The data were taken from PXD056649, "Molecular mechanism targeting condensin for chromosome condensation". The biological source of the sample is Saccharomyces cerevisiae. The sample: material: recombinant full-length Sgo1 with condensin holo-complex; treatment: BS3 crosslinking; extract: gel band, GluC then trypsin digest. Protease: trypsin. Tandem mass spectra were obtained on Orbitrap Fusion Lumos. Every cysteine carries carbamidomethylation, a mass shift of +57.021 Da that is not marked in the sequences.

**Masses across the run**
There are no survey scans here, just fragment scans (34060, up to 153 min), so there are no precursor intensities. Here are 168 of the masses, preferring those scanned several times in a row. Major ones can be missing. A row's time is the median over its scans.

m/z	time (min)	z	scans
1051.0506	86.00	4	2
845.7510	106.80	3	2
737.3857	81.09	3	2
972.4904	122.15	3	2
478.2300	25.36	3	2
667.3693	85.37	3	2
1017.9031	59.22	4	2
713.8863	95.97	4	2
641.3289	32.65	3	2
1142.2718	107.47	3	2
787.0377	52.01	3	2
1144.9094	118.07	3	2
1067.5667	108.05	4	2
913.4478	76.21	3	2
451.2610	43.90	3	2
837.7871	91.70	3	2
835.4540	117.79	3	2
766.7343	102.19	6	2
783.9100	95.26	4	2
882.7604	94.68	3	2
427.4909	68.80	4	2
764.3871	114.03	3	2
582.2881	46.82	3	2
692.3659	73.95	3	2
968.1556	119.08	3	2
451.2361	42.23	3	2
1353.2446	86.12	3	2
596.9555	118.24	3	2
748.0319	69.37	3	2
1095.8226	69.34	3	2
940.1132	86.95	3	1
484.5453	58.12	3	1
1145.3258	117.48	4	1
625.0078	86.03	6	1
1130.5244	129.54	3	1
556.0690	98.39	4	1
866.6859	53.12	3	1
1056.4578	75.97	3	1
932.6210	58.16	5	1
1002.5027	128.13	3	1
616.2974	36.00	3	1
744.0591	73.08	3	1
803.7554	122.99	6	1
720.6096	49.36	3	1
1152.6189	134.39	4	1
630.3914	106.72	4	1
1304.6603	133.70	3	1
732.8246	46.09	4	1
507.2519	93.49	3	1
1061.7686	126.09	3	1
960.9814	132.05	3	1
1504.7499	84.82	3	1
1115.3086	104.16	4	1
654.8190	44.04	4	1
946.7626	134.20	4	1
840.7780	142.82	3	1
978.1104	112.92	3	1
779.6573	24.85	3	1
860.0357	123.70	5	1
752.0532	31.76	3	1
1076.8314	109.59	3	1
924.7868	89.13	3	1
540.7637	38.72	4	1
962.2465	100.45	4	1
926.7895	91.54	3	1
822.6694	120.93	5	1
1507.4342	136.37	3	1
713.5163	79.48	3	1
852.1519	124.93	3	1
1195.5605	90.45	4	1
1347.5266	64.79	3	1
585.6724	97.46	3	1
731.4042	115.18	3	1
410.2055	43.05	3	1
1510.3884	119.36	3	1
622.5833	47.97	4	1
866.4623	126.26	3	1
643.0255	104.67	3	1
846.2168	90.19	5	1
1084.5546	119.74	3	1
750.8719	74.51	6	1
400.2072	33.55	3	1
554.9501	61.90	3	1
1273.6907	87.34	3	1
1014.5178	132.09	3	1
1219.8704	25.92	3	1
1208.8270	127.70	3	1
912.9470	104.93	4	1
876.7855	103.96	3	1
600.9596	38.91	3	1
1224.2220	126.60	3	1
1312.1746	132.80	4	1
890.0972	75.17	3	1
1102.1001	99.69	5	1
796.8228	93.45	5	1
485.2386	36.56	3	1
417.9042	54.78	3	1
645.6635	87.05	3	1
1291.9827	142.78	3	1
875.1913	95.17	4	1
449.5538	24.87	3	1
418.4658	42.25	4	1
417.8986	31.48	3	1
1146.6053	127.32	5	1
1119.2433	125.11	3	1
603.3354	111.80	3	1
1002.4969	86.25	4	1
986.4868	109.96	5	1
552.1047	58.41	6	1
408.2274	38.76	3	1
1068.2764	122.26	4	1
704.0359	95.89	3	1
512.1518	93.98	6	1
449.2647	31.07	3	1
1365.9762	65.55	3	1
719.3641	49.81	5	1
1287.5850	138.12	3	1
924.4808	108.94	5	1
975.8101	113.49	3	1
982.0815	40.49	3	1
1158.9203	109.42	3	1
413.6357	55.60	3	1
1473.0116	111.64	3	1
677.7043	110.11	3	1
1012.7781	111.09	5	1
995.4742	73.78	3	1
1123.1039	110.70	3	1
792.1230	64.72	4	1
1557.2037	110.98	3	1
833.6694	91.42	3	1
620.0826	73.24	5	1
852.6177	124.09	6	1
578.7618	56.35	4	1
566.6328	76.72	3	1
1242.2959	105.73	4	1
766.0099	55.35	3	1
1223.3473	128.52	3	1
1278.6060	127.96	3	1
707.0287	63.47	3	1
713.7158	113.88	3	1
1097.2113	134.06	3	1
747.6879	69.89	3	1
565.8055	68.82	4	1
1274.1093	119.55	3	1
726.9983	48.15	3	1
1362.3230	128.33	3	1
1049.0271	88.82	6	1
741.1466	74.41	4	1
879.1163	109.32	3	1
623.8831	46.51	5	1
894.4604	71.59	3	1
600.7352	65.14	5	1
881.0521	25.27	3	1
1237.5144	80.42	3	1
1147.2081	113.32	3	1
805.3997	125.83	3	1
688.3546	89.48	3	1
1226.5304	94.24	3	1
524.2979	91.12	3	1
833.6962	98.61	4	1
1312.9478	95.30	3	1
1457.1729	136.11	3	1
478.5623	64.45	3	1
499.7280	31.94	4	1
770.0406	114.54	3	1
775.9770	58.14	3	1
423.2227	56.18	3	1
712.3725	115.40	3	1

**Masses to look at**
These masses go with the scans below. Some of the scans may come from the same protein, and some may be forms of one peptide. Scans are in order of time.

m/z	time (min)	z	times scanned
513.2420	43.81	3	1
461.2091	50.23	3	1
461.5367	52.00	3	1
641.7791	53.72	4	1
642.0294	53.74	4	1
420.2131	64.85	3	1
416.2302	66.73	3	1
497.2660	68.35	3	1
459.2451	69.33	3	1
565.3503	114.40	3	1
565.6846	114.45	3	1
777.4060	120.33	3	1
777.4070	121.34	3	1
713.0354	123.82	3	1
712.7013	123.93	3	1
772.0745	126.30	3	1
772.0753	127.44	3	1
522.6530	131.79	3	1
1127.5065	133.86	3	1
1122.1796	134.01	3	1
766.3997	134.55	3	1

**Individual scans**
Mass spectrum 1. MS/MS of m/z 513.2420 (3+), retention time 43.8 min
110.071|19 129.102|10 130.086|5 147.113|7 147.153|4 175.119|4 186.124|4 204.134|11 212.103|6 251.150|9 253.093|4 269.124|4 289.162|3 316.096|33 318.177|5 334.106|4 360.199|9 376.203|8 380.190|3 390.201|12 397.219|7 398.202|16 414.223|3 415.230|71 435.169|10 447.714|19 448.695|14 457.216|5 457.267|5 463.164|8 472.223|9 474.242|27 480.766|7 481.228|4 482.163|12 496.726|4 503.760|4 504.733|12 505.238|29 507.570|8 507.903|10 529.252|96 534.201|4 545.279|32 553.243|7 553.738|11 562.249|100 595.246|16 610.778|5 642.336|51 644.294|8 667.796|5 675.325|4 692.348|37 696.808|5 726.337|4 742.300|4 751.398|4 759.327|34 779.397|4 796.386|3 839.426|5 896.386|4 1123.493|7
Peptide candidates: {"RAWDLHDNDPNGK": "99%"}
Protein: Glycerophosphocholine phosphodiesterase GDE1 (GDE1, Q02979)
Interpreted peaks: y1+ at 147.113, y2+ at 204.134, y3+ at 318.177, y4+ at 415.230, y6+ at 644.294, y7+ at 759.327, y8+ at 896.386, y8++ at 448.695, y9++ at 505.238, b3+ at 414.223, b4+ at 529.252, b5+ at 642.336, b6+ at 779.397, b6++ at 390.201, b7++ at 447.714, b8++ at 504.733, b9+ at 1123.493, b9++ at 562.249, b10++ at 610.778, b11++ at 667.796, y1-H2O+ at 129.102, y1-NH3+ at 130.086, y2-H2O+ at 186.124, y4-H2O+ at 397.219, y4-NH3+ at 398.202, y7-NH3+ at 742.300, y9-NH3++ at 496.726, b9-H2O++ at 553.243, b9-NH3++ at 553.738, a6+ at 751.398, p-NH3+++ at 507.570, internal-PN at 212.103, internal-LH at 251.150, internal-HD at 253.093, internal-PNG at 269.124, internal-HDND at 482.163, imm H at 110.071, p-NH3+++ iso1 at 507.903

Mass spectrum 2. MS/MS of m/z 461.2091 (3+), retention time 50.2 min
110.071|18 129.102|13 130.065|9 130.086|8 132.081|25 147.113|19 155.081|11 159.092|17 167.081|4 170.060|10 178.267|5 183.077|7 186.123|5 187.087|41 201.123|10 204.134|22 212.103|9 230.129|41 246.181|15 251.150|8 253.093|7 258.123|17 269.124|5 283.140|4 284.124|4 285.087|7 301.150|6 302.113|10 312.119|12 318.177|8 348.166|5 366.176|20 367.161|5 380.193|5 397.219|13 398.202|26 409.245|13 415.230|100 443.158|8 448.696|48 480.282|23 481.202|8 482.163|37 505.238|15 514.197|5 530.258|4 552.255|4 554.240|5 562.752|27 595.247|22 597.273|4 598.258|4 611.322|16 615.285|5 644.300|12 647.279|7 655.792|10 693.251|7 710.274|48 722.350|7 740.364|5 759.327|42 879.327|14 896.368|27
Compared with scan 1, the neutral mass is about 156.10 Da lighter. Shared peaks include scan 1's y1+, y2+, y3+, y4+, y6+, y7+, y8++ and y9++. Moved by the same mass: scan 1's b3+ to 258.123 (b2+ here).
Peptide candidates: {"AWDLHDNDPNGK": "99%"}
Protein: Glycerophosphocholine phosphodiesterase GDE1 (GDE1, Q02979)
Interpreted peaks: y1+ at 147.113, y2+ at 204.134, y3+ at 318.177, y4+ at 415.230, y5+ at 530.258, y6+ at 644.300, y7+ at 759.327, y8++ at 448.696, y9++ at 505.238, y10++ at 562.752, y11++ at 655.792, b2+ at 258.123, y1-H2O+ at 129.102, y1-NH3+ at 130.086, y2-H2O+ at 186.123, y3-NH3+ at 301.150, y4-H2O+ at 397.219, y4-NH3+ at 398.202, y10-NH3++ at 554.240, y11-NH3++ at 647.279, a2+ at 230.129, internal-PN at 212.103, internal-LH at 251.150, internal-HD at 253.093, internal-PNG at 269.124, internal-WD at 302.113, internal-DLH at 366.176, internal-DLHD at 481.202, internal-HDND at 482.163, internal-WDLH at 552.255, imm H at 110.071, imm W at 159.092

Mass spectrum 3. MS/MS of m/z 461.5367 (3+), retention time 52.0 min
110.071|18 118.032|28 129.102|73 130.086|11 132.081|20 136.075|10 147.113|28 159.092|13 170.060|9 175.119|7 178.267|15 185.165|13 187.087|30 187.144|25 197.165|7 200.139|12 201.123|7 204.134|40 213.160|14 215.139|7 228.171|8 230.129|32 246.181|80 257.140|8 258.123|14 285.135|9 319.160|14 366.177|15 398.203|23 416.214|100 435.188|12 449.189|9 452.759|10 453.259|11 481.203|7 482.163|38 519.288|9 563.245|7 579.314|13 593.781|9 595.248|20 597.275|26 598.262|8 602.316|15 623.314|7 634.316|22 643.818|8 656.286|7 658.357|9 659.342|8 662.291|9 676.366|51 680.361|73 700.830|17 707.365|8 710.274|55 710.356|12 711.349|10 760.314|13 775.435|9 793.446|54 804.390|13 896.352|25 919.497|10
Compared with scan 2, this peptide measures about 0.98 Da heavier. Shared peaks include that scan's b2+, y1+ and y2+. Shifted by that mass, divided by the ion's charge: scan 2's y3+ to 319.160, y4+ to 416.214, y7+ to 760.314, y8++ to 449.189, y10++ to 563.245.
Peptide candidates: {"AWDLHDNDPN[Deamidated]GK": "99%"}
Protein: Glycerophosphocholine phosphodiesterase GDE1 (GDE1, Q02979)
Interpreted peaks: y1+ at 147.113, y2+ at 204.134, y3+ at 319.160, y4+ at 416.214, y7+ at 760.314, y8++ at 449.189, y10++ at 563.245, y11++ at 656.286, b2+ at 258.123, y1-H2O+ at 129.102, y1-NH3+ at 130.086, y4-H2O+ at 398.203, a2+ at 230.129, internal-DLH at 366.177, internal-DLHD at 481.203, internal-HDND at 482.163, imm H at 110.071, imm W at 159.092

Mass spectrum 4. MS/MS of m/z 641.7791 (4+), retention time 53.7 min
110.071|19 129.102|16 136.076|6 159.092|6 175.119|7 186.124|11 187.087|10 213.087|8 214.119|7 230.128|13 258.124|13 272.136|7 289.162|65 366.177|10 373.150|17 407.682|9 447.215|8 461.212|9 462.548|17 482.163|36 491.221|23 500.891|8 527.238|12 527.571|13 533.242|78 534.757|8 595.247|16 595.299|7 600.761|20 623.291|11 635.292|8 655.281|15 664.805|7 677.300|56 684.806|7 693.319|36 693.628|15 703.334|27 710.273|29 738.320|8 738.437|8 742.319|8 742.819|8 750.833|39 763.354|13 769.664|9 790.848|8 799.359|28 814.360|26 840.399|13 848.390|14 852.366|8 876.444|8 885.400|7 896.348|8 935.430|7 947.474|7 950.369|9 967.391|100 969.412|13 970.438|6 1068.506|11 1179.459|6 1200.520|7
Peptide candidates: {"AWDLHDNDPN[Deamidated]GKSNNAHWSDNR": "99%"}
Protein: Glycerophosphocholine phosphodiesterase GDE1 (GDE1, Q02979)
Interpreted peaks: y1+ at 175.119, y2+ at 289.162, y4+ at 491.221, y5+ at 677.300, y6+ at 814.360, y6++ at 407.682, y7+ at 885.400, y10+ at 1200.520, y10++ at 600.761, y11++ at 664.805, y12++ at 693.319, y12+++ at 462.548, y13++ at 750.833, y13+++ at 500.891, y14++ at 799.359, y14+++ at 533.242, y18+++ at 693.628, y20+++ at 769.664, b2+ at 258.124, b3+ at 373.150, b5+ at 623.291, b6+ at 738.320, b7+ at 852.366, b8+ at 967.391, y2-NH3+ at 272.136, y12-NH3++ at 684.806, y13-NH3++ at 742.319, y14-NH3++ at 790.848, b8-NH3+ at 950.369, a2+ at 230.128, a5+ at 595.299, internal-GK at 186.124, internal-DP at 213.087, internal-DLH at 366.177, internal-HDND at 482.163, imm H at 110.071, imm W at 159.092, y13-NH3++ iso1 at 742.819

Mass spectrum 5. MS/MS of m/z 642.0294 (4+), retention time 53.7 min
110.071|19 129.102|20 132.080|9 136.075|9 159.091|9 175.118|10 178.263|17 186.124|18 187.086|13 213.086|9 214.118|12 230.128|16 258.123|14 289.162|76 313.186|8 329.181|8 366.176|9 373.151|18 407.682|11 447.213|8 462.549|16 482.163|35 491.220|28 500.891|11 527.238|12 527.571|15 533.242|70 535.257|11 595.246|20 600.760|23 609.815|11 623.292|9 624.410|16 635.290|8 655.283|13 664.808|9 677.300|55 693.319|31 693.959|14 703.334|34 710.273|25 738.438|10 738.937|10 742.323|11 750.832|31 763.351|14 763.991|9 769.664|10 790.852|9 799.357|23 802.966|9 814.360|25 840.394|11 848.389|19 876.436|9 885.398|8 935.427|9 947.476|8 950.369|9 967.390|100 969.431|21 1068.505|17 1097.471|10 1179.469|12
Peptide candidates: {"AWDLHDNDPN[Deamidated]GKSNNAHWSDNR with an M+1 precursor": "90%"}
Protein: Glycerophosphocholine phosphodiesterase GDE1 (GDE1, Q02979)
Interpreted peaks: y1+ at 175.118, y2+ at 289.162, y4+ at 491.220, y5+ at 677.300, y6+ at 814.360, y6++ at 407.682, y7+ at 885.398, y10++ at 600.760, y11++ at 664.808, y12++ at 693.319, y12+++ at 462.549, y13++ at 750.832, y13+++ at 500.891, y14++ at 799.357, y14+++ at 533.242, y20+++ at 769.664, b2+ at 258.123, b3+ at 373.151, b5+ at 623.292, b8+ at 967.390, b10+ at 1179.469, y13-NH3++ at 742.323, y14-NH3++ at 790.852, b8-NH3+ at 950.369, a2+ at 230.128, internal-GK at 186.124, internal-DP at 213.086, internal-DLH at 366.176, internal-HDND at 482.163, imm H at 110.071, imm W at 159.091

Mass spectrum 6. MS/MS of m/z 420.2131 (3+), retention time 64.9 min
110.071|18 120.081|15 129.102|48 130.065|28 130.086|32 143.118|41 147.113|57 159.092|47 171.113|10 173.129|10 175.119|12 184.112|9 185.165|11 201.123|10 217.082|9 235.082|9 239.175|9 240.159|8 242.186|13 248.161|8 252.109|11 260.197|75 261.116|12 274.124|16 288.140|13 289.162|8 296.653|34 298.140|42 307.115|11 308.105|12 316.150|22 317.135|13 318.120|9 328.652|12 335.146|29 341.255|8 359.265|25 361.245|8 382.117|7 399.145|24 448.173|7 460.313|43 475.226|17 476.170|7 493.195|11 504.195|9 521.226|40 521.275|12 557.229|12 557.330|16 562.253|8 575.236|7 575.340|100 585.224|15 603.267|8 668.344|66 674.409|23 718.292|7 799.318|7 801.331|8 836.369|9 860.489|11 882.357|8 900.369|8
Peptide candidates: {"M[Oxidation]NHWVDTVLK": "98%"}
Protein: Glycerophosphocholine phosphodiesterase GDE1 (GDE1, Q02979)
Interpreted peaks: y1+ at 147.113, y2+ at 260.197, y3+ at 359.265, y4+ at 460.313, y5+ at 575.340, y6+ at 674.409, y7+ at 860.489, b3+ at 399.145, b4+ at 585.224, b6+ at 799.318, b7+ at 900.369, y1-H2O+ at 129.102, y1-NH3+ at 130.086, y2-H2O+ at 242.186, y3-H2O+ at 341.255, y5-H2O+ at 557.330, b3-CH4SO+ at 335.146, b3-NH3+ at 382.117, b4-CH4SO+ at 521.226, b7-CH4SO+ at 836.369, b7-H2O+ at 882.357, a4+ at 557.229, internal-TV-CO at 173.129, internal-TV at 201.123, internal-DT at 217.082, internal-NH at 252.109, internal-VDT-H2O at 298.140, internal-VDT at 316.150, imm H at 110.071, imm W at 159.092

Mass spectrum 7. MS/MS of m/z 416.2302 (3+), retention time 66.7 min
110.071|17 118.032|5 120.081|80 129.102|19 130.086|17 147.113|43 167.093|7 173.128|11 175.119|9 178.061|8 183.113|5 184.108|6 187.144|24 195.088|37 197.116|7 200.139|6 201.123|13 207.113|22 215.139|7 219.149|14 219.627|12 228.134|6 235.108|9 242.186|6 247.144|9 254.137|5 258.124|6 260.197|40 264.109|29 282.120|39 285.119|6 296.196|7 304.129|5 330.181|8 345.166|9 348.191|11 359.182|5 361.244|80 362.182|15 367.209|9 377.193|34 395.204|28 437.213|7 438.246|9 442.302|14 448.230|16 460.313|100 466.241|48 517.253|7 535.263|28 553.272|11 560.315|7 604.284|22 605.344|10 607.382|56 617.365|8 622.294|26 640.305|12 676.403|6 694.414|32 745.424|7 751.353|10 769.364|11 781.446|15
Peptide candidates: {"GHSIASSFVTLK": "99%"}
Protein: Glycerophosphocholine phosphodiesterase GDE1 (GDE1, Q02979)
Interpreted peaks: y1+ at 147.113, y2+ at 260.197, y3+ at 361.244, y4+ at 460.313, y5+ at 607.382, y6+ at 694.414, y7+ at 781.446, b2+ at 195.088, b3+ at 282.120, b4+ at 395.204, b5+ at 466.241, b6+ at 553.272, b7+ at 640.305, y1-H2O+ at 129.102, y1-NH3+ at 130.086, y2-H2O+ at 242.186, y4-H2O+ at 442.302, y6-H2O+ at 676.403, b3-H2O+ at 264.109, b4-H2O+ at 377.193, b5-H2O+ at 448.230, b6-H2O+ at 535.263, b7-H2O+ at 622.294, b8-H2O+ at 769.364, a2+ at 167.093, a4+ at 367.209, a5+ at 438.246, internal-SI-CO at 173.128, internal-SI-H2O at 183.113, internal-TL-CO at 187.144, internal-SI at 201.123, internal-SF-CO at 207.113, internal-TL at 215.139, internal-FV-CO at 219.149, internal-SF at 235.108, internal-FV at 247.144, internal-FVT-H2O at 330.181, internal-FVT at 348.191, imm H at 110.071, imm F at 120.081

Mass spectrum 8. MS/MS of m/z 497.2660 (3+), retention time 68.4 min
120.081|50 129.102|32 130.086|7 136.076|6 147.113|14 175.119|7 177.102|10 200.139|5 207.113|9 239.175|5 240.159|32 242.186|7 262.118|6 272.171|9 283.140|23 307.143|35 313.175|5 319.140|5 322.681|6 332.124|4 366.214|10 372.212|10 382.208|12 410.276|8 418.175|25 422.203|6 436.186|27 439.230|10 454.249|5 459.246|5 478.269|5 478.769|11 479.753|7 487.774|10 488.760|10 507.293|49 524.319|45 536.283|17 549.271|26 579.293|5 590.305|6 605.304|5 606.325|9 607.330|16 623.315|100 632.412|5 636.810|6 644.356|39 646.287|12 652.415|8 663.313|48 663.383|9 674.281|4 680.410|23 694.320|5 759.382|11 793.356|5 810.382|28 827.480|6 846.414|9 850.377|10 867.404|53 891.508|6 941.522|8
Peptide candidates: {"KIPANVGFNIECK": "99%"}
Protein: Glycerophosphocholine phosphodiesterase GDE1 (GDE1, Q02979)
Interpreted peaks: y1+ at 147.113, y2+ at 307.143, y3+ at 436.186, y4+ at 549.271, y5+ at 663.313, y6+ at 810.382, y7+ at 867.404, b2+ at 242.186, b4+ at 410.276, b5+ at 524.319, b7+ at 680.410, b8+ at 827.480, b9+ at 941.522, y1-H2O+ at 129.102, y1-NH3+ at 130.086, y3-H2O+ at 418.175, y5-NH3+ at 646.287, y6-NH3+ at 793.356, y7-NH3+ at 850.377, b5-NH3+ at 507.293, b7-NH3+ at 663.383, a7+ at 652.415, internal-FN at 262.118, internal-PAN at 283.140, internal-GFN at 319.140, internal-PANV at 382.208, internal-PANVG at 439.230, imm F at 120.081

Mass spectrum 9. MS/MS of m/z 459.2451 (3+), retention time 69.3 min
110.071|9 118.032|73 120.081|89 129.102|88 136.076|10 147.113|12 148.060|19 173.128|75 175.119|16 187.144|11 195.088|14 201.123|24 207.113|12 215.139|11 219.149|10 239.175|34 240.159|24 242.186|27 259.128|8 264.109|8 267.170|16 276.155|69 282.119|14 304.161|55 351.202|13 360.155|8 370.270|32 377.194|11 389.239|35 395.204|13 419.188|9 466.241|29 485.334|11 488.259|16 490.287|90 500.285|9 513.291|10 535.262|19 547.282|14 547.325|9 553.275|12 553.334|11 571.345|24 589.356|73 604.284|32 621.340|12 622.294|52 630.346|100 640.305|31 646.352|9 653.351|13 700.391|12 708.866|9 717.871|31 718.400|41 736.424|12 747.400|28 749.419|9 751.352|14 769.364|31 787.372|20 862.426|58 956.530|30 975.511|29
Relative to scan 7, this peptide measures about 129.04 Da heavier. Shared peaks include that scan's b2+, b3+, b4+, b5+, b6+ and b7+. Moved by the same mass: that scan's y1+ to 276.155 (y2+ here), y2+ to 389.239 (y3+ here), y3+ to 490.287 (y4+ here), y4+ to 589.356 (y5+ here), y5+ to 736.424 (y6+ here).
Peptide candidates: {"GHSIASSFVTLKE": "99%"}
Protein: Glycerophosphocholine phosphodiesterase GDE1 (GDE1, Q02979)
Interpreted peaks: y1+ at 148.060, y2+ at 276.155, y3+ at 389.239, y4+ at 490.287, y5+ at 589.356, y6+ at 736.424, b2+ at 195.088, b3+ at 282.119, b4+ at 395.204, b5+ at 466.241, b6+ at 553.275, b7+ at 640.305, b8+ at 787.372, y2-NH3+ at 259.128, y5-H2O+ at 571.345, b3-H2O+ at 264.109, b4-H2O+ at 377.194, b6-H2O+ at 535.262, b7-H2O+ at 622.294, b8-H2O+ at 769.364, internal-SI-CO at 173.128, internal-TL-CO at 187.144, internal-SI at 201.123, internal-TL at 215.139, internal-LK at 242.186, imm H at 110.071, imm F at 120.081

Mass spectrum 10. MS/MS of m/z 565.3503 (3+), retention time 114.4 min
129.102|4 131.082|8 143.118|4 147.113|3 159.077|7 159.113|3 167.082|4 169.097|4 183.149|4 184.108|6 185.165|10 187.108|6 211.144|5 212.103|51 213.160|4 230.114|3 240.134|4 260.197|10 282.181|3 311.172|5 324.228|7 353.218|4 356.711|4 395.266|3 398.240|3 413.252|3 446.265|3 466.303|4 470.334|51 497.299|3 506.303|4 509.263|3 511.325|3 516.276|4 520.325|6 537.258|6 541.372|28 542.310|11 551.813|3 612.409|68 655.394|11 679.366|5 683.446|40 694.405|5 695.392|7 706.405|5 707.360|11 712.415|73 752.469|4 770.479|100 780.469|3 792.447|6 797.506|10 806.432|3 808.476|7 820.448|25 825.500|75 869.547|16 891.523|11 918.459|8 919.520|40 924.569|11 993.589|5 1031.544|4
Peptide candidates: {"KWNLLGIVSAAAPILK": "99%"}
Protein: Glycerophosphocholine phosphodiesterase GDE1 (GDE1, Q02979)
Interpreted peaks: y1+ at 147.113, y2+ at 260.197, y4+ at 470.334, y5+ at 541.372, y6+ at 612.409, y7+ at 683.446, y8+ at 770.479, y9+ at 869.547, y11++ at 520.325, b4+ at 542.310, b5+ at 655.394, b6+ at 712.415, b6++ at 356.711, b7+ at 825.500, b7++ at 413.252, b8+ at 924.569, b9++ at 506.303, y1-H2O+ at 129.102, y8-H2O+ at 752.469, y11-H2O++ at 511.325, b6-H2O+ at 694.405, b6-NH3+ at 695.392, b7-NH3+ at 808.476, b9-H2O+ at 993.589, b9-H2O++ at 497.299, a7+ at 797.506, internal-SA-CO at 131.082, internal-SA at 159.077, internal-VS-CO at 159.113, internal-AP at 169.097, internal-PI-CO at 183.149, internal-IV-CO at 185.165, internal-VS at 187.108, internal-PI at 211.144, internal-SAA-H2O at 212.103, internal-IV at 213.160, internal-SAA at 230.114, internal-AAP at 240.134, internal-API at 282.181, internal-AAAP at 311.172, internal-PIL at 324.228, internal-AAPI at 353.218, internal-APIL at 395.266, internal-NLLG at 398.240

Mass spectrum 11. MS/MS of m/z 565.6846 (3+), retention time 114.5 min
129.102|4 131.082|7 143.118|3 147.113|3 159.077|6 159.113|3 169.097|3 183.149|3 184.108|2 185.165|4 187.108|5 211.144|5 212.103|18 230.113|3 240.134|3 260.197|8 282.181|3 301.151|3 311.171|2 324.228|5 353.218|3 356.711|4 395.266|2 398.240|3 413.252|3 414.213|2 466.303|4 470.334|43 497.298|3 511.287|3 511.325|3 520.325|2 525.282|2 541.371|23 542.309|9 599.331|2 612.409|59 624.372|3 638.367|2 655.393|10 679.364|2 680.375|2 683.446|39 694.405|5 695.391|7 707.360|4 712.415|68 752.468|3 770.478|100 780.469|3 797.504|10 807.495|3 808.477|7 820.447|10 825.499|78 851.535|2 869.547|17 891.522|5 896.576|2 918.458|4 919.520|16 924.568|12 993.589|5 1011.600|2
Peptide candidates: {"KWNLLGIVSAAAPILK with an M+1 precursor": "99%"}
Protein: Glycerophosphocholine phosphodiesterase GDE1 (GDE1, Q02979)
Interpreted peaks: y1+ at 147.113, y2+ at 260.197, y4+ at 470.334, y5+ at 541.371, y6+ at 612.409, y7+ at 683.446, y8+ at 770.478, y9+ at 869.547, y11++ at 520.325, b4+ at 542.309, b5+ at 655.393, b6+ at 712.415, b6++ at 356.711, b7+ at 825.499, b7++ at 413.252, b8+ at 924.568, b9+ at 1011.600, y1-H2O+ at 129.102, y8-H2O+ at 752.468, y9-H2O+ at 851.535, y11-H2O++ at 511.325, b4-NH3+ at 525.282, b5-NH3+ at 638.367, b6-H2O+ at 694.405, b6-NH3+ at 695.391, b7-H2O+ at 807.495, b7-NH3+ at 808.477, b9-H2O+ at 993.589, b9-H2O++ at 497.298, a7+ at 797.504, a8+ at 896.576, internal-SA-CO at 131.082, internal-SA at 159.077, internal-VS-CO at 159.113, internal-AP at 169.097, internal-PI-CO at 183.149, internal-VS at 187.108, internal-PI at 211.144, internal-SAA-H2O at 212.103, internal-SAA at 230.113, internal-AAP at 240.134, internal-API at 282.181, internal-SAAA at 301.151, internal-AAAP at 311.171, internal-PIL at 324.228, internal-AAPI at 353.218, internal-APIL at 395.266, internal-NLLG at 398.240, internal-WNL at 414.213

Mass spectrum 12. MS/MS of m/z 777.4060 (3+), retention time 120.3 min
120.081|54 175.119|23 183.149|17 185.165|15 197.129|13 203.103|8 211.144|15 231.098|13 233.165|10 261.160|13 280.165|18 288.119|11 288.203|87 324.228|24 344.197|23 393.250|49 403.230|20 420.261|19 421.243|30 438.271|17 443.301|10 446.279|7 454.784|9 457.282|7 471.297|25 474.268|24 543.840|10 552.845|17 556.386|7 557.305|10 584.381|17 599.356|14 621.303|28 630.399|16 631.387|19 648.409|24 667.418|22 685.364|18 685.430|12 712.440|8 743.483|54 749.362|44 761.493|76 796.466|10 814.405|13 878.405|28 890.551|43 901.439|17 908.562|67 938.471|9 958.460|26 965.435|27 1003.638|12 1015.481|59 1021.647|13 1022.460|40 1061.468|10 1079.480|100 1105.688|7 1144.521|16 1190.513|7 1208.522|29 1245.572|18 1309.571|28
Peptide candidates: {"QPVIPILFLTEGGSEQM[Oxidation]ADLR": "99%"}
Protein: Glycerophosphocholine phosphodiesterase GDE1 (GDE1, Q02979)
Interpreted peaks: y1+ at 175.119, y2+ at 288.203, y3+ at 403.230, y4+ at 474.268, y5+ at 621.303, y6+ at 749.362, y7+ at 878.405, y8+ at 965.435, y9+ at 1022.460, y10+ at 1079.480, y11+ at 1208.522, y12+ at 1309.571, b4+ at 438.271, b6+ at 648.409, b7+ at 761.493, b8+ at 908.562, b9+ at 1021.647, y5-CH4SO+ at 557.305, y6-CH4SO+ at 685.364, y7-CH4SO+ at 814.405, y8-CH4SO+ at 901.439, y9-CH4SO+ at 958.460, y10-CH4SO+ at 1015.481, y10-H2O+ at 1061.468, y11-CH4SO+ at 1144.521, y11-H2O+ at 1190.513, y12-CH4SO+ at 1245.572, y17-NH3++ at 938.471, b4-H2O+ at 420.261, b4-NH3+ at 421.243, b6-H2O+ at 630.399, b6-NH3+ at 631.387, b7-H2O+ at 743.483, b8-H2O+ at 890.551, b9-H2O+ at 1003.638, internal-IP-CO at 183.149, internal-PV at 197.129, internal-TE-CO at 203.103, internal-IP at 211.144, internal-TE at 231.098, internal-LF-CO at 233.165, internal-LF at 261.160, internal-TEG at 288.119, internal-IPI at 324.228, internal-PILF at 471.297, internal-PILFL at 584.381, internal-PILFLT at 685.430, imm F at 120.081

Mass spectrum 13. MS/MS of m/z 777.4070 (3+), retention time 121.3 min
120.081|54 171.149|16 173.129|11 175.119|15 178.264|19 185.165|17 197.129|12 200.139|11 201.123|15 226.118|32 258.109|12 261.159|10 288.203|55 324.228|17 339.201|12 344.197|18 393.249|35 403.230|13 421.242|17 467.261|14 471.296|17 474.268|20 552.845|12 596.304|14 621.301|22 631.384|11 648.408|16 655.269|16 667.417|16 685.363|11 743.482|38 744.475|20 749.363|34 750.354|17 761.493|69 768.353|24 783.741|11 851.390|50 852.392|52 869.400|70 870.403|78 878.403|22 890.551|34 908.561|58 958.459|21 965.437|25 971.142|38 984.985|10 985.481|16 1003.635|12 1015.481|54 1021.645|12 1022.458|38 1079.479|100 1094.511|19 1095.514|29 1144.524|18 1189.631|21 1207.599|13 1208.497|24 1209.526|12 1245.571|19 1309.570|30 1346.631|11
The same precursor as scan 12. The peaks in common include that scan's y4+, y5+, y6+, y7+, y8+, y9+, y10+ and y12+.
Peptide candidates: {"QPVIPILFLTEGGSEQM[Oxidation]ADLR": "99%"}
Protein: Glycerophosphocholine phosphodiesterase GDE1 (GDE1, Q02979)
Interpreted peaks: y1+ at 175.119, y2+ at 288.203, y3+ at 403.230, y4+ at 474.268, y5+ at 621.301, y6+ at 749.363, y7+ at 878.403, y8+ at 965.437, y9+ at 1022.458, y10+ at 1079.479, y12+ at 1309.570, b2+ at 226.118, b6+ at 648.408, b7+ at 761.493, b8+ at 908.561, b9+ at 1021.645, y6-CH4SO+ at 685.363, y9-CH4SO+ at 958.459, y10-CH4SO+ at 1015.481, y11-CH4SO+ at 1144.524, y12-CH4SO+ at 1245.571, b4-NH3+ at 421.242, b6-NH3+ at 631.384, b7-H2O+ at 743.482, b8-H2O+ at 890.551, b9-H2O+ at 1003.635, internal-PV at 197.129, internal-EQ at 258.109, internal-LF at 261.159, internal-IPI at 324.228, internal-PILF at 471.296, imm F at 120.081

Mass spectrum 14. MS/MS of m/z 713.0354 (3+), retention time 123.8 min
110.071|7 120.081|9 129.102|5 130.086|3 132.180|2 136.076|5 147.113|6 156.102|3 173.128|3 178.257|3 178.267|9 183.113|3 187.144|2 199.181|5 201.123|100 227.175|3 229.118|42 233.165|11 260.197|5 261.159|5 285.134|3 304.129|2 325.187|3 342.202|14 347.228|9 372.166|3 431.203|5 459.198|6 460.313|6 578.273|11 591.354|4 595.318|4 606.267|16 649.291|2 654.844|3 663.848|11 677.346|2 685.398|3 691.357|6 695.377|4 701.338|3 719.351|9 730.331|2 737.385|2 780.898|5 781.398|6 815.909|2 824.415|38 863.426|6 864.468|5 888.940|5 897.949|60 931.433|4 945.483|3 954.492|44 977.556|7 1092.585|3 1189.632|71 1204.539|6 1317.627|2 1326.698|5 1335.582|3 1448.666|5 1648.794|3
Peptide candidates: {"DIIFSSFHPDICIMLSLK with an M+1 precursor": "99%"}
Protein: Glycerophosphocholine phosphodiesterase GDE1 (GDE1, Q02979)
Interpreted peaks: y1+ at 147.113, y2+ at 260.197, y3+ at 347.228, y4+ at 460.313, y5+ at 591.354, y7+ at 864.468, y8+ at 977.556, y9+ at 1092.585, y10+ at 1189.632, y10++ at 595.318, y11+ at 1326.698, y11++ at 663.848, y12++ at 737.385, y13++ at 780.898, y14++ at 824.415, y15++ at 897.949, y16++ at 954.492, b2+ at 229.118, b3+ at 342.202, y1-H2O+ at 129.102, y1-NH3+ at 130.086, y11-H2O++ at 654.844, y14-NH3++ at 815.909, y15-H2O++ at 888.940, y16-H2O++ at 945.483, a2+ at 201.123, internal-II-CO at 199.181, internal-II at 227.175, internal-IF-CO at 233.165, internal-IF at 261.159, internal-FH at 285.134, internal-SFH at 372.166, internal-SSFH at 459.198, internal-PDICIM at 730.331, imm H at 110.071, imm F at 120.081, y13++ iso1 at 781.398

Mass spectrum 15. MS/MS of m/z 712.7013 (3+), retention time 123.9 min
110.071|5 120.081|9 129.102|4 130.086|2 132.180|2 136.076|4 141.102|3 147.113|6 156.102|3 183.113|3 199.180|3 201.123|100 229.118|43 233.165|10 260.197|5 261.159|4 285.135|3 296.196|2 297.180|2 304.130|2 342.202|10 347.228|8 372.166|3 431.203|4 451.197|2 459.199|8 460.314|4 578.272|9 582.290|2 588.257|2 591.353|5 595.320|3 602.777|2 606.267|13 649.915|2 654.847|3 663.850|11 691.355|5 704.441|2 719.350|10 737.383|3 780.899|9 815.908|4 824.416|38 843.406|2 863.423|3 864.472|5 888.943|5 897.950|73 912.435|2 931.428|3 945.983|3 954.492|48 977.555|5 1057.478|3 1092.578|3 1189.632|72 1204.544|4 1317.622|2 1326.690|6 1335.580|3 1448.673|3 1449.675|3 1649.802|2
Peptide candidates: {"DIIFSSFHPDICIMLSLK": "99%"}
Protein: Glycerophosphocholine phosphodiesterase GDE1 (GDE1, Q02979)
Interpreted peaks: y1+ at 147.113, y2+ at 260.197, y3+ at 347.228, y4+ at 460.314, y5+ at 591.353, y6+ at 704.441, y7+ at 864.472, y8+ at 977.555, y9+ at 1092.578, y10+ at 1189.632, y10++ at 595.320, y11+ at 1326.690, y11++ at 663.850, y12++ at 737.383, y13++ at 780.899, y14++ at 824.416, y15++ at 897.950, y16++ at 954.492, b2+ at 229.118, b3+ at 342.202, y1-H2O+ at 129.102, y1-NH3+ at 130.086, y11-H2O++ at 654.847, y14-NH3++ at 815.908, y15-H2O++ at 888.943, y16-NH3++ at 945.983, a2+ at 201.123, internal-IF-CO at 233.165, internal-IF at 261.159, internal-FH at 285.135, internal-SFH at 372.166, internal-SSFH at 459.199, imm H at 110.071, imm F at 120.081

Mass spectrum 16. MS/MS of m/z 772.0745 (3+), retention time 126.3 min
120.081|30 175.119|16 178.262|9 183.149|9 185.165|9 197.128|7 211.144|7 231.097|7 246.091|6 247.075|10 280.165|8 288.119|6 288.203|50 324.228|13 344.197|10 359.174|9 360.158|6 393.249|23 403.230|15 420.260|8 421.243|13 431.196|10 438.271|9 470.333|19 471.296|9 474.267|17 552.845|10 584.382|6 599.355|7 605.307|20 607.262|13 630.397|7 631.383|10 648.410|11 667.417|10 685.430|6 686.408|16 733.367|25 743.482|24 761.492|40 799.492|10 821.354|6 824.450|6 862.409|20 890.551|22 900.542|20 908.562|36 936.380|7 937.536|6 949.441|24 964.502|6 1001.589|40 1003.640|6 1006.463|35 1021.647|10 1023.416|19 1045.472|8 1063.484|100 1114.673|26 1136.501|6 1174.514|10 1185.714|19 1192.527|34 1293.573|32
Against scan 12, the neutral mass is about 15.99 Da lighter. Recurring here: scan 12's b6+, b7+, b8+, b9+, y1+, y2+, y3+ and y4+. Shifted by that mass: that scan's y5+ to 605.307, y6+ to 733.367, y7+ to 862.409, y8+ to 949.441, y9+ to 1006.463.
Peptide candidates: {"QPVIPILFLTEGGSEQMADLR": "99%"}
Protein: Glycerophosphocholine phosphodiesterase GDE1 (GDE1, Q02979)
Interpreted peaks: y1+ at 175.119, y2+ at 288.203, y3+ at 403.230, y4+ at 474.267, y5+ at 605.307, y6+ at 733.367, y7+ at 862.409, y8+ at 949.441, y9+ at 1006.463, y10+ at 1063.484, y11+ at 1192.527, y12+ at 1293.573, b4+ at 438.271, b6+ at 648.410, b7+ at 761.492, b8+ at 908.562, b9+ at 1021.647, y10-H2O+ at 1045.472, y11-H2O+ at 1174.514, b4-H2O+ at 420.260, b4-NH3+ at 421.243, b6-H2O+ at 630.397, b6-NH3+ at 631.383, b7-H2O+ at 743.482, b8-H2O+ at 890.551, b9-H2O+ at 1003.640, internal-IP-CO at 183.149, internal-PV at 197.128, internal-IP at 211.144, internal-TE at 231.097, internal-TEG at 288.119, internal-IPI at 324.228, internal-MADL at 431.196, internal-PILF at 471.296, internal-PILFL at 584.382, internal-PILFLT at 685.430, imm F at 120.081

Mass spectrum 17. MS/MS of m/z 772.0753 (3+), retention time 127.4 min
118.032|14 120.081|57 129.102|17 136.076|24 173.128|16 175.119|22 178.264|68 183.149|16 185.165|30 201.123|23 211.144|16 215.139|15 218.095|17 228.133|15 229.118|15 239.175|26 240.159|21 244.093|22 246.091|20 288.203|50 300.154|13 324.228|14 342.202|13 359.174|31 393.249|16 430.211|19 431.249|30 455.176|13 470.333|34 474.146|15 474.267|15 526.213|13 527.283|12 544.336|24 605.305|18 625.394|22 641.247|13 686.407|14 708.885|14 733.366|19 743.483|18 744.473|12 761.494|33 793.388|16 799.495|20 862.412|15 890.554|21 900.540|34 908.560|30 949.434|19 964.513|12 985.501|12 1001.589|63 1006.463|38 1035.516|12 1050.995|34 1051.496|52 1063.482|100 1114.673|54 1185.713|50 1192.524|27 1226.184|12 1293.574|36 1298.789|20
Same precursor as scan 16. Recurring here: scan 16's y5+, y6+, y7+, y8+, y9+, y10+, y11+ and y12+.
Peptide candidates: {"QPVIPILFLTEGGSEQMADLR": "99%"}
Protein: Glycerophosphocholine phosphodiesterase GDE1 (GDE1, Q02979)
Interpreted peaks: y1+ at 175.119, y2+ at 288.203, y4+ at 474.267, y5+ at 605.305, y6+ at 733.366, y7+ at 862.412, y8+ at 949.434, y9+ at 1006.463, y10+ at 1063.482, y11+ at 1192.524, y12+ at 1293.574, b7+ at 761.494, b8+ at 908.560, b7-H2O+ at 743.483, b8-H2O+ at 890.554, internal-EGG at 244.093, internal-ADL at 300.154, internal-IPI at 324.228, imm F at 120.081

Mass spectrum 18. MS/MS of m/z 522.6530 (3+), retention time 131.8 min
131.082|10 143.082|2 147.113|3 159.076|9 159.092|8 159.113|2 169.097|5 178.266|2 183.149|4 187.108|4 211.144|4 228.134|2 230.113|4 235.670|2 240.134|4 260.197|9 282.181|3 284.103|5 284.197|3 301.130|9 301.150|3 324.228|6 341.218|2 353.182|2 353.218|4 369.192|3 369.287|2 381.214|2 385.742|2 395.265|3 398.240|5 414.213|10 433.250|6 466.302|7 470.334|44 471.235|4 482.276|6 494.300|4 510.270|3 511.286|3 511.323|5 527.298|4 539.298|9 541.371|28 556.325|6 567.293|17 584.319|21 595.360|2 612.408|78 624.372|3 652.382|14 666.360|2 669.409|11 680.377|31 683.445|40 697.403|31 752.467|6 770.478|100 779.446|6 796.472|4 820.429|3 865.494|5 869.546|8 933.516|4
Relative to scan 10, this peptide measures about 128.09 Da lighter. Shared peaks include scan 10's y1+, y2+, y4+, y5+, y6+, y7+, y8+ and y9+. Shifted by that mass: that scan's b4+ to 414.213 (b3+ here), b5+ to 527.298 (b4+ here), b6+ to 584.319 (b5+ here), b7+ to 697.403 (b6+ here), b8+ to 796.472 (b7+ here).
Peptide candidates: {"WNLLGIVSAAAPILK": "99%"}
Protein: Glycerophosphocholine phosphodiesterase GDE1 (GDE1, Q02979)
Interpreted peaks: y1+ at 147.113, y2+ at 260.197, y4+ at 470.334, y4++ at 235.670, y5+ at 541.371, y6+ at 612.408, y7+ at 683.445, y8+ at 770.478, y8++ at 385.742, y9+ at 869.546, b2+ at 301.130, b3+ at 414.213, b4+ at 527.298, b5+ at 584.319, b6+ at 697.403, b7+ at 796.472, y8-H2O+ at 752.467, y11-H2O++ at 511.323, b2-NH3+ at 284.103, b4-NH3+ at 510.270, b5-NH3+ at 567.293, b6-NH3+ at 680.377, b7-NH3+ at 779.446, b8-H2O+ at 865.494, a5+ at 556.325, a6+ at 669.409, internal-SA-CO at 131.082, internal-AA at 143.082, internal-SA at 159.076, internal-VS-CO at 159.113, internal-AP at 169.097, internal-PI-CO at 183.149, internal-VS at 187.108, internal-PI at 211.144, internal-NL at 228.134, internal-SAA at 230.113, internal-AAP at 240.134, internal-API at 282.181, internal-LLG at 284.197, internal-SAAA at 301.150, internal-PIL at 324.228, internal-NLL at 341.218, internal-AAPI at 353.218, internal-APIL at 395.265, internal-NLLG at 398.240, imm W at 159.092

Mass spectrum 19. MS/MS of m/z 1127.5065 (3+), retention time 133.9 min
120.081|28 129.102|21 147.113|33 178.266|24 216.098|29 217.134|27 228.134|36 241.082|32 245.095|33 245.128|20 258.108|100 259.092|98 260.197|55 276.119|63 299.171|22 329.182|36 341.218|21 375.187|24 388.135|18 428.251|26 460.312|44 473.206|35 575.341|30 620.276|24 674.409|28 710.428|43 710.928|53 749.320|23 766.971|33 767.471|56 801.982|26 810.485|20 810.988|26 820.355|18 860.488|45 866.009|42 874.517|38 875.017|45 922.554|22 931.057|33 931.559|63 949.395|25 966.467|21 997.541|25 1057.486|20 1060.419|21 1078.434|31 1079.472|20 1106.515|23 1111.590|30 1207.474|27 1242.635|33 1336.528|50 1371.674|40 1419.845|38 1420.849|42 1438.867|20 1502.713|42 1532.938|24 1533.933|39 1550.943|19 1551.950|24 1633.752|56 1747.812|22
Against scan 6, this peptide measures about 2121.88 Da heavier. The peaks in common include that scan's y1+, y2+, y4+, y5+, y6+ and y7+.
Peptide candidates: {"FPM[Oxidation]LDEAEEEELGQIMMEMNHWVDTVLK": "98%"}
Protein: Glycerophosphocholine phosphodiesterase GDE1 (GDE1, Q02979)
Interpreted peaks: y1+ at 147.113, y2+ at 260.197, y4+ at 460.312, y5+ at 575.341, y6+ at 674.409, y7+ at 860.488, y8+ at 997.541, y9+ at 1111.590, y10+ at 1242.635, y11+ at 1371.674, y12+ at 1502.713, y13+ at 1633.752, y16++ at 966.467, b2+ at 245.128, b5+ at 620.276, b6+ at 749.320, b7+ at 820.355, b8+ at 949.395, b9+ at 1078.434, b10+ at 1207.474, b11+ at 1336.528, y1-H2O+ at 129.102, a2+ at 217.134, internal-LGQ at 299.171, internal-EEE at 388.135, internal-PM[Oxidation]LD at 473.206, imm F at 120.081

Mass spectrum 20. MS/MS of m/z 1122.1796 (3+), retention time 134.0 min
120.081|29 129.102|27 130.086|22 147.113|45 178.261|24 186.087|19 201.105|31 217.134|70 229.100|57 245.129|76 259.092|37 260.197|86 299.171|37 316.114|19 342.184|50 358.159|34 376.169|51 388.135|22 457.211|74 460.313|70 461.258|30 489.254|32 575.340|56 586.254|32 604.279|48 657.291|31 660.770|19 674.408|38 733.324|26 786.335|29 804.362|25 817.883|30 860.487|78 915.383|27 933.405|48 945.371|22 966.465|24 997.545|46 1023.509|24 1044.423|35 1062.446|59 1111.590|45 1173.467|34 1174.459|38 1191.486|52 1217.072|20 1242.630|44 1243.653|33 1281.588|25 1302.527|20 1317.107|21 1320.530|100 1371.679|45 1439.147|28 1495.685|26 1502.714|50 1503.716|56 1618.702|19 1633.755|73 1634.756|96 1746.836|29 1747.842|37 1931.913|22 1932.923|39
Relative to scan 6, the neutral mass is about 2105.90 Da heavier. Recurring here: scan 6's y1+, y2+, y4+, y5+, y6+ and y7+.
Peptide candidates: {"PFMLDEAEEEELGQIMMEMNHWVDTVLK": "70%", "FPMLDEAEEEELGQIMMEMNHWVDTVLK": "5%", "other": "25%"}
Interpreted peaks, taking the likeliest candidate: y1+ at 147.113, y2+ at 260.197, y4+ at 460.313, y5+ at 575.340, y6+ at 674.408, y7+ at 860.487, y8+ at 997.545, y9+ at 1111.590, y10+ at 1242.630, y11+ at 1371.679, y12+ at 1502.714, y13+ at 1633.755, y14+ at 1746.836, y16+ at 1931.913, y16++ at 966.465, b2+ at 245.129, b3+ at 376.169, b4+ at 489.254, b5+ at 604.279, b6+ at 733.324, b7+ at 804.362, b8+ at 933.405, b9+ at 1062.446, b10+ at 1191.486, b11+ at 1320.530, b14+ at 1618.702, y1-H2O+ at 129.102, y1-NH3+ at 130.086, b3-H2O+ at 358.159, b10-H2O+ at 1173.467, b11-H2O+ at 1302.527, a2+ at 217.134, a4+ at 461.258, internal-GQ at 186.087, internal-EE at 259.092, internal-LGQ at 299.171, internal-DEA at 316.114, internal-EEE at 388.135, imm F at 120.081, y12+ iso1 at 1503.716, y13+ iso1 at 1634.756, y14+ iso1 at 1747.842, y16+ iso1 at 1932.923

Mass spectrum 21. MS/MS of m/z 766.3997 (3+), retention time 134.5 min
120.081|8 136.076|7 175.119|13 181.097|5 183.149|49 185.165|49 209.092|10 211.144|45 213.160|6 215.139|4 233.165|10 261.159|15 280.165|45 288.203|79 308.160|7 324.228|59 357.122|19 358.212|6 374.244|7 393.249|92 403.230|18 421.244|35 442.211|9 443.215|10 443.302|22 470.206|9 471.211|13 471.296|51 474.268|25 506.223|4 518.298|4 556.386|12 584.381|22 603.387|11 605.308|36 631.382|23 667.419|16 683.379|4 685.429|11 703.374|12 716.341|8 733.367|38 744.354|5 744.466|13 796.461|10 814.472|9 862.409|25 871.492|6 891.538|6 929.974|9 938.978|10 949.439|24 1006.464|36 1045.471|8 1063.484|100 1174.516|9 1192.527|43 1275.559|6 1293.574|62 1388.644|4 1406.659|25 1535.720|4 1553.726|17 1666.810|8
Compared with scan 16, the neutral mass is about 17.02 Da lighter. Shared peaks include that scan's y5+, y6+, y7+, y8+, y9+, y10+, y11+ and y12+. Shifted by that mass: scan 16's b4+ to 421.244, b6+ to 631.382, b7+ to 744.466, b8+ to 891.538.
Peptide candidates: {"[Gln->pyro-Glu]-QPVIPILFLTEGGSEQMADLR": "99%"}
Protein: Glycerophosphocholine phosphodiesterase GDE1 (GDE1, Q02979)
Interpreted peaks: y1+ at 175.119, y2+ at 288.203, y3+ at 403.230, y4+ at 474.268, y5+ at 605.308, y6+ at 733.367, y7+ at 862.409, y8+ at 949.439, y9+ at 1006.464, y10+ at 1063.484, y11+ at 1192.527, y12+ at 1293.574, y13+ at 1406.659, y14+ at 1553.726, y15+ at 1666.810, y17++ at 938.978, b2+ at 209.092, b3+ at 308.160, b4+ at 421.244, b5+ at 518.298, b6+ at 631.382, b7+ at 744.466, b8+ at 891.538, y6-NH3+ at 716.341, y10-H2O+ at 1045.471, y11-H2O+ at 1174.516, y12-H2O+ at 1275.559, y13-H2O+ at 1388.644, y14-H2O+ at 1535.720, y17-H2O++ at 929.974, a2+ at 181.097, a3+ at 280.165, a4+ at 393.249, a6+ at 603.387, internal-IP-CO at 183.149, internal-VI-CO at 185.165, internal-IP at 211.144, internal-VI at 213.160, internal-LT at 215.139, internal-LF-CO at 233.165, internal-LF at 261.159, internal-IPI at 324.228, internal-ILF at 374.244, internal-PILF at 471.296, internal-PILFL at 584.381, internal-PILFLT at 685.429, imm F at 120.081

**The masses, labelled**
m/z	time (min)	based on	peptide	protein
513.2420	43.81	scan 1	RAWDLHDNDPNGK	GDE1
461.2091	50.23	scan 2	AWDLHDNDPNGK	GDE1
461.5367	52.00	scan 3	AWDLHDNDPN[Deamidated]GK	GDE1
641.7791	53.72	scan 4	AWDLHDNDPN[Deamidated]GKSNNAHWSDNR	GDE1
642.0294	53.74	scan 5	AWDLHDNDPN[Deamidated]GKSNNAHWSDNR with an M+1 precursor	GDE1
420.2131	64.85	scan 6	M[Oxidation]NHWVDTVLK	GDE1
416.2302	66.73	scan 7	GHSIASSFVTLK	GDE1
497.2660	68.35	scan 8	KIPANVGFNIECK	GDE1
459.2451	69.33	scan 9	GHSIASSFVTLKE	GDE1
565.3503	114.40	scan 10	KWNLLGIVSAAAPILK	GDE1
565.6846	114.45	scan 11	KWNLLGIVSAAAPILK with an M+1 precursor	GDE1
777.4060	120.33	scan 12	QPVIPILFLTEGGSEQM[Oxidation]ADLR	GDE1
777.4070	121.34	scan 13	QPVIPILFLTEGGSEQM[Oxidation]ADLR	GDE1
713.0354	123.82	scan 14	DIIFSSFHPDICIMLSLK with an M+1 precursor	GDE1
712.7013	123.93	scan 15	DIIFSSFHPDICIMLSLK	GDE1
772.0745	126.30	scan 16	QPVIPILFLTEGGSEQMADLR	GDE1
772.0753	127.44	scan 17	QPVIPILFLTEGGSEQMADLR	GDE1
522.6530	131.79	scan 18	WNLLGIVSAAAPILK	GDE1
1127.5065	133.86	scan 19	FPM[Oxidation]LDEAEEEELGQIMMEMNHWVDTVLK	GDE1
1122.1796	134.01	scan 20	PFMLDEAEEEELGQIMMEMNHWVDTVLK (uncertain)	-
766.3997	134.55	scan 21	[Gln->pyro-Glu]-QPVIPILFLTEGGSEQMADLR	GDE1

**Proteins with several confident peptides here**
- Scans 1, 2, 3, 4, 5, 6, 7, 8, 9, 10, 11, 12, 13, 14, 15, 16, 17, 18, 19 and 21: 12 peptides of Glycerophosphocholine phosphodiesterase GDE1 (GDE1, Q02979). These scans cover residues 994-1016, 1034-1046, 1050-1090, 1100-1138 and 1151-1166 of its 1223 residues.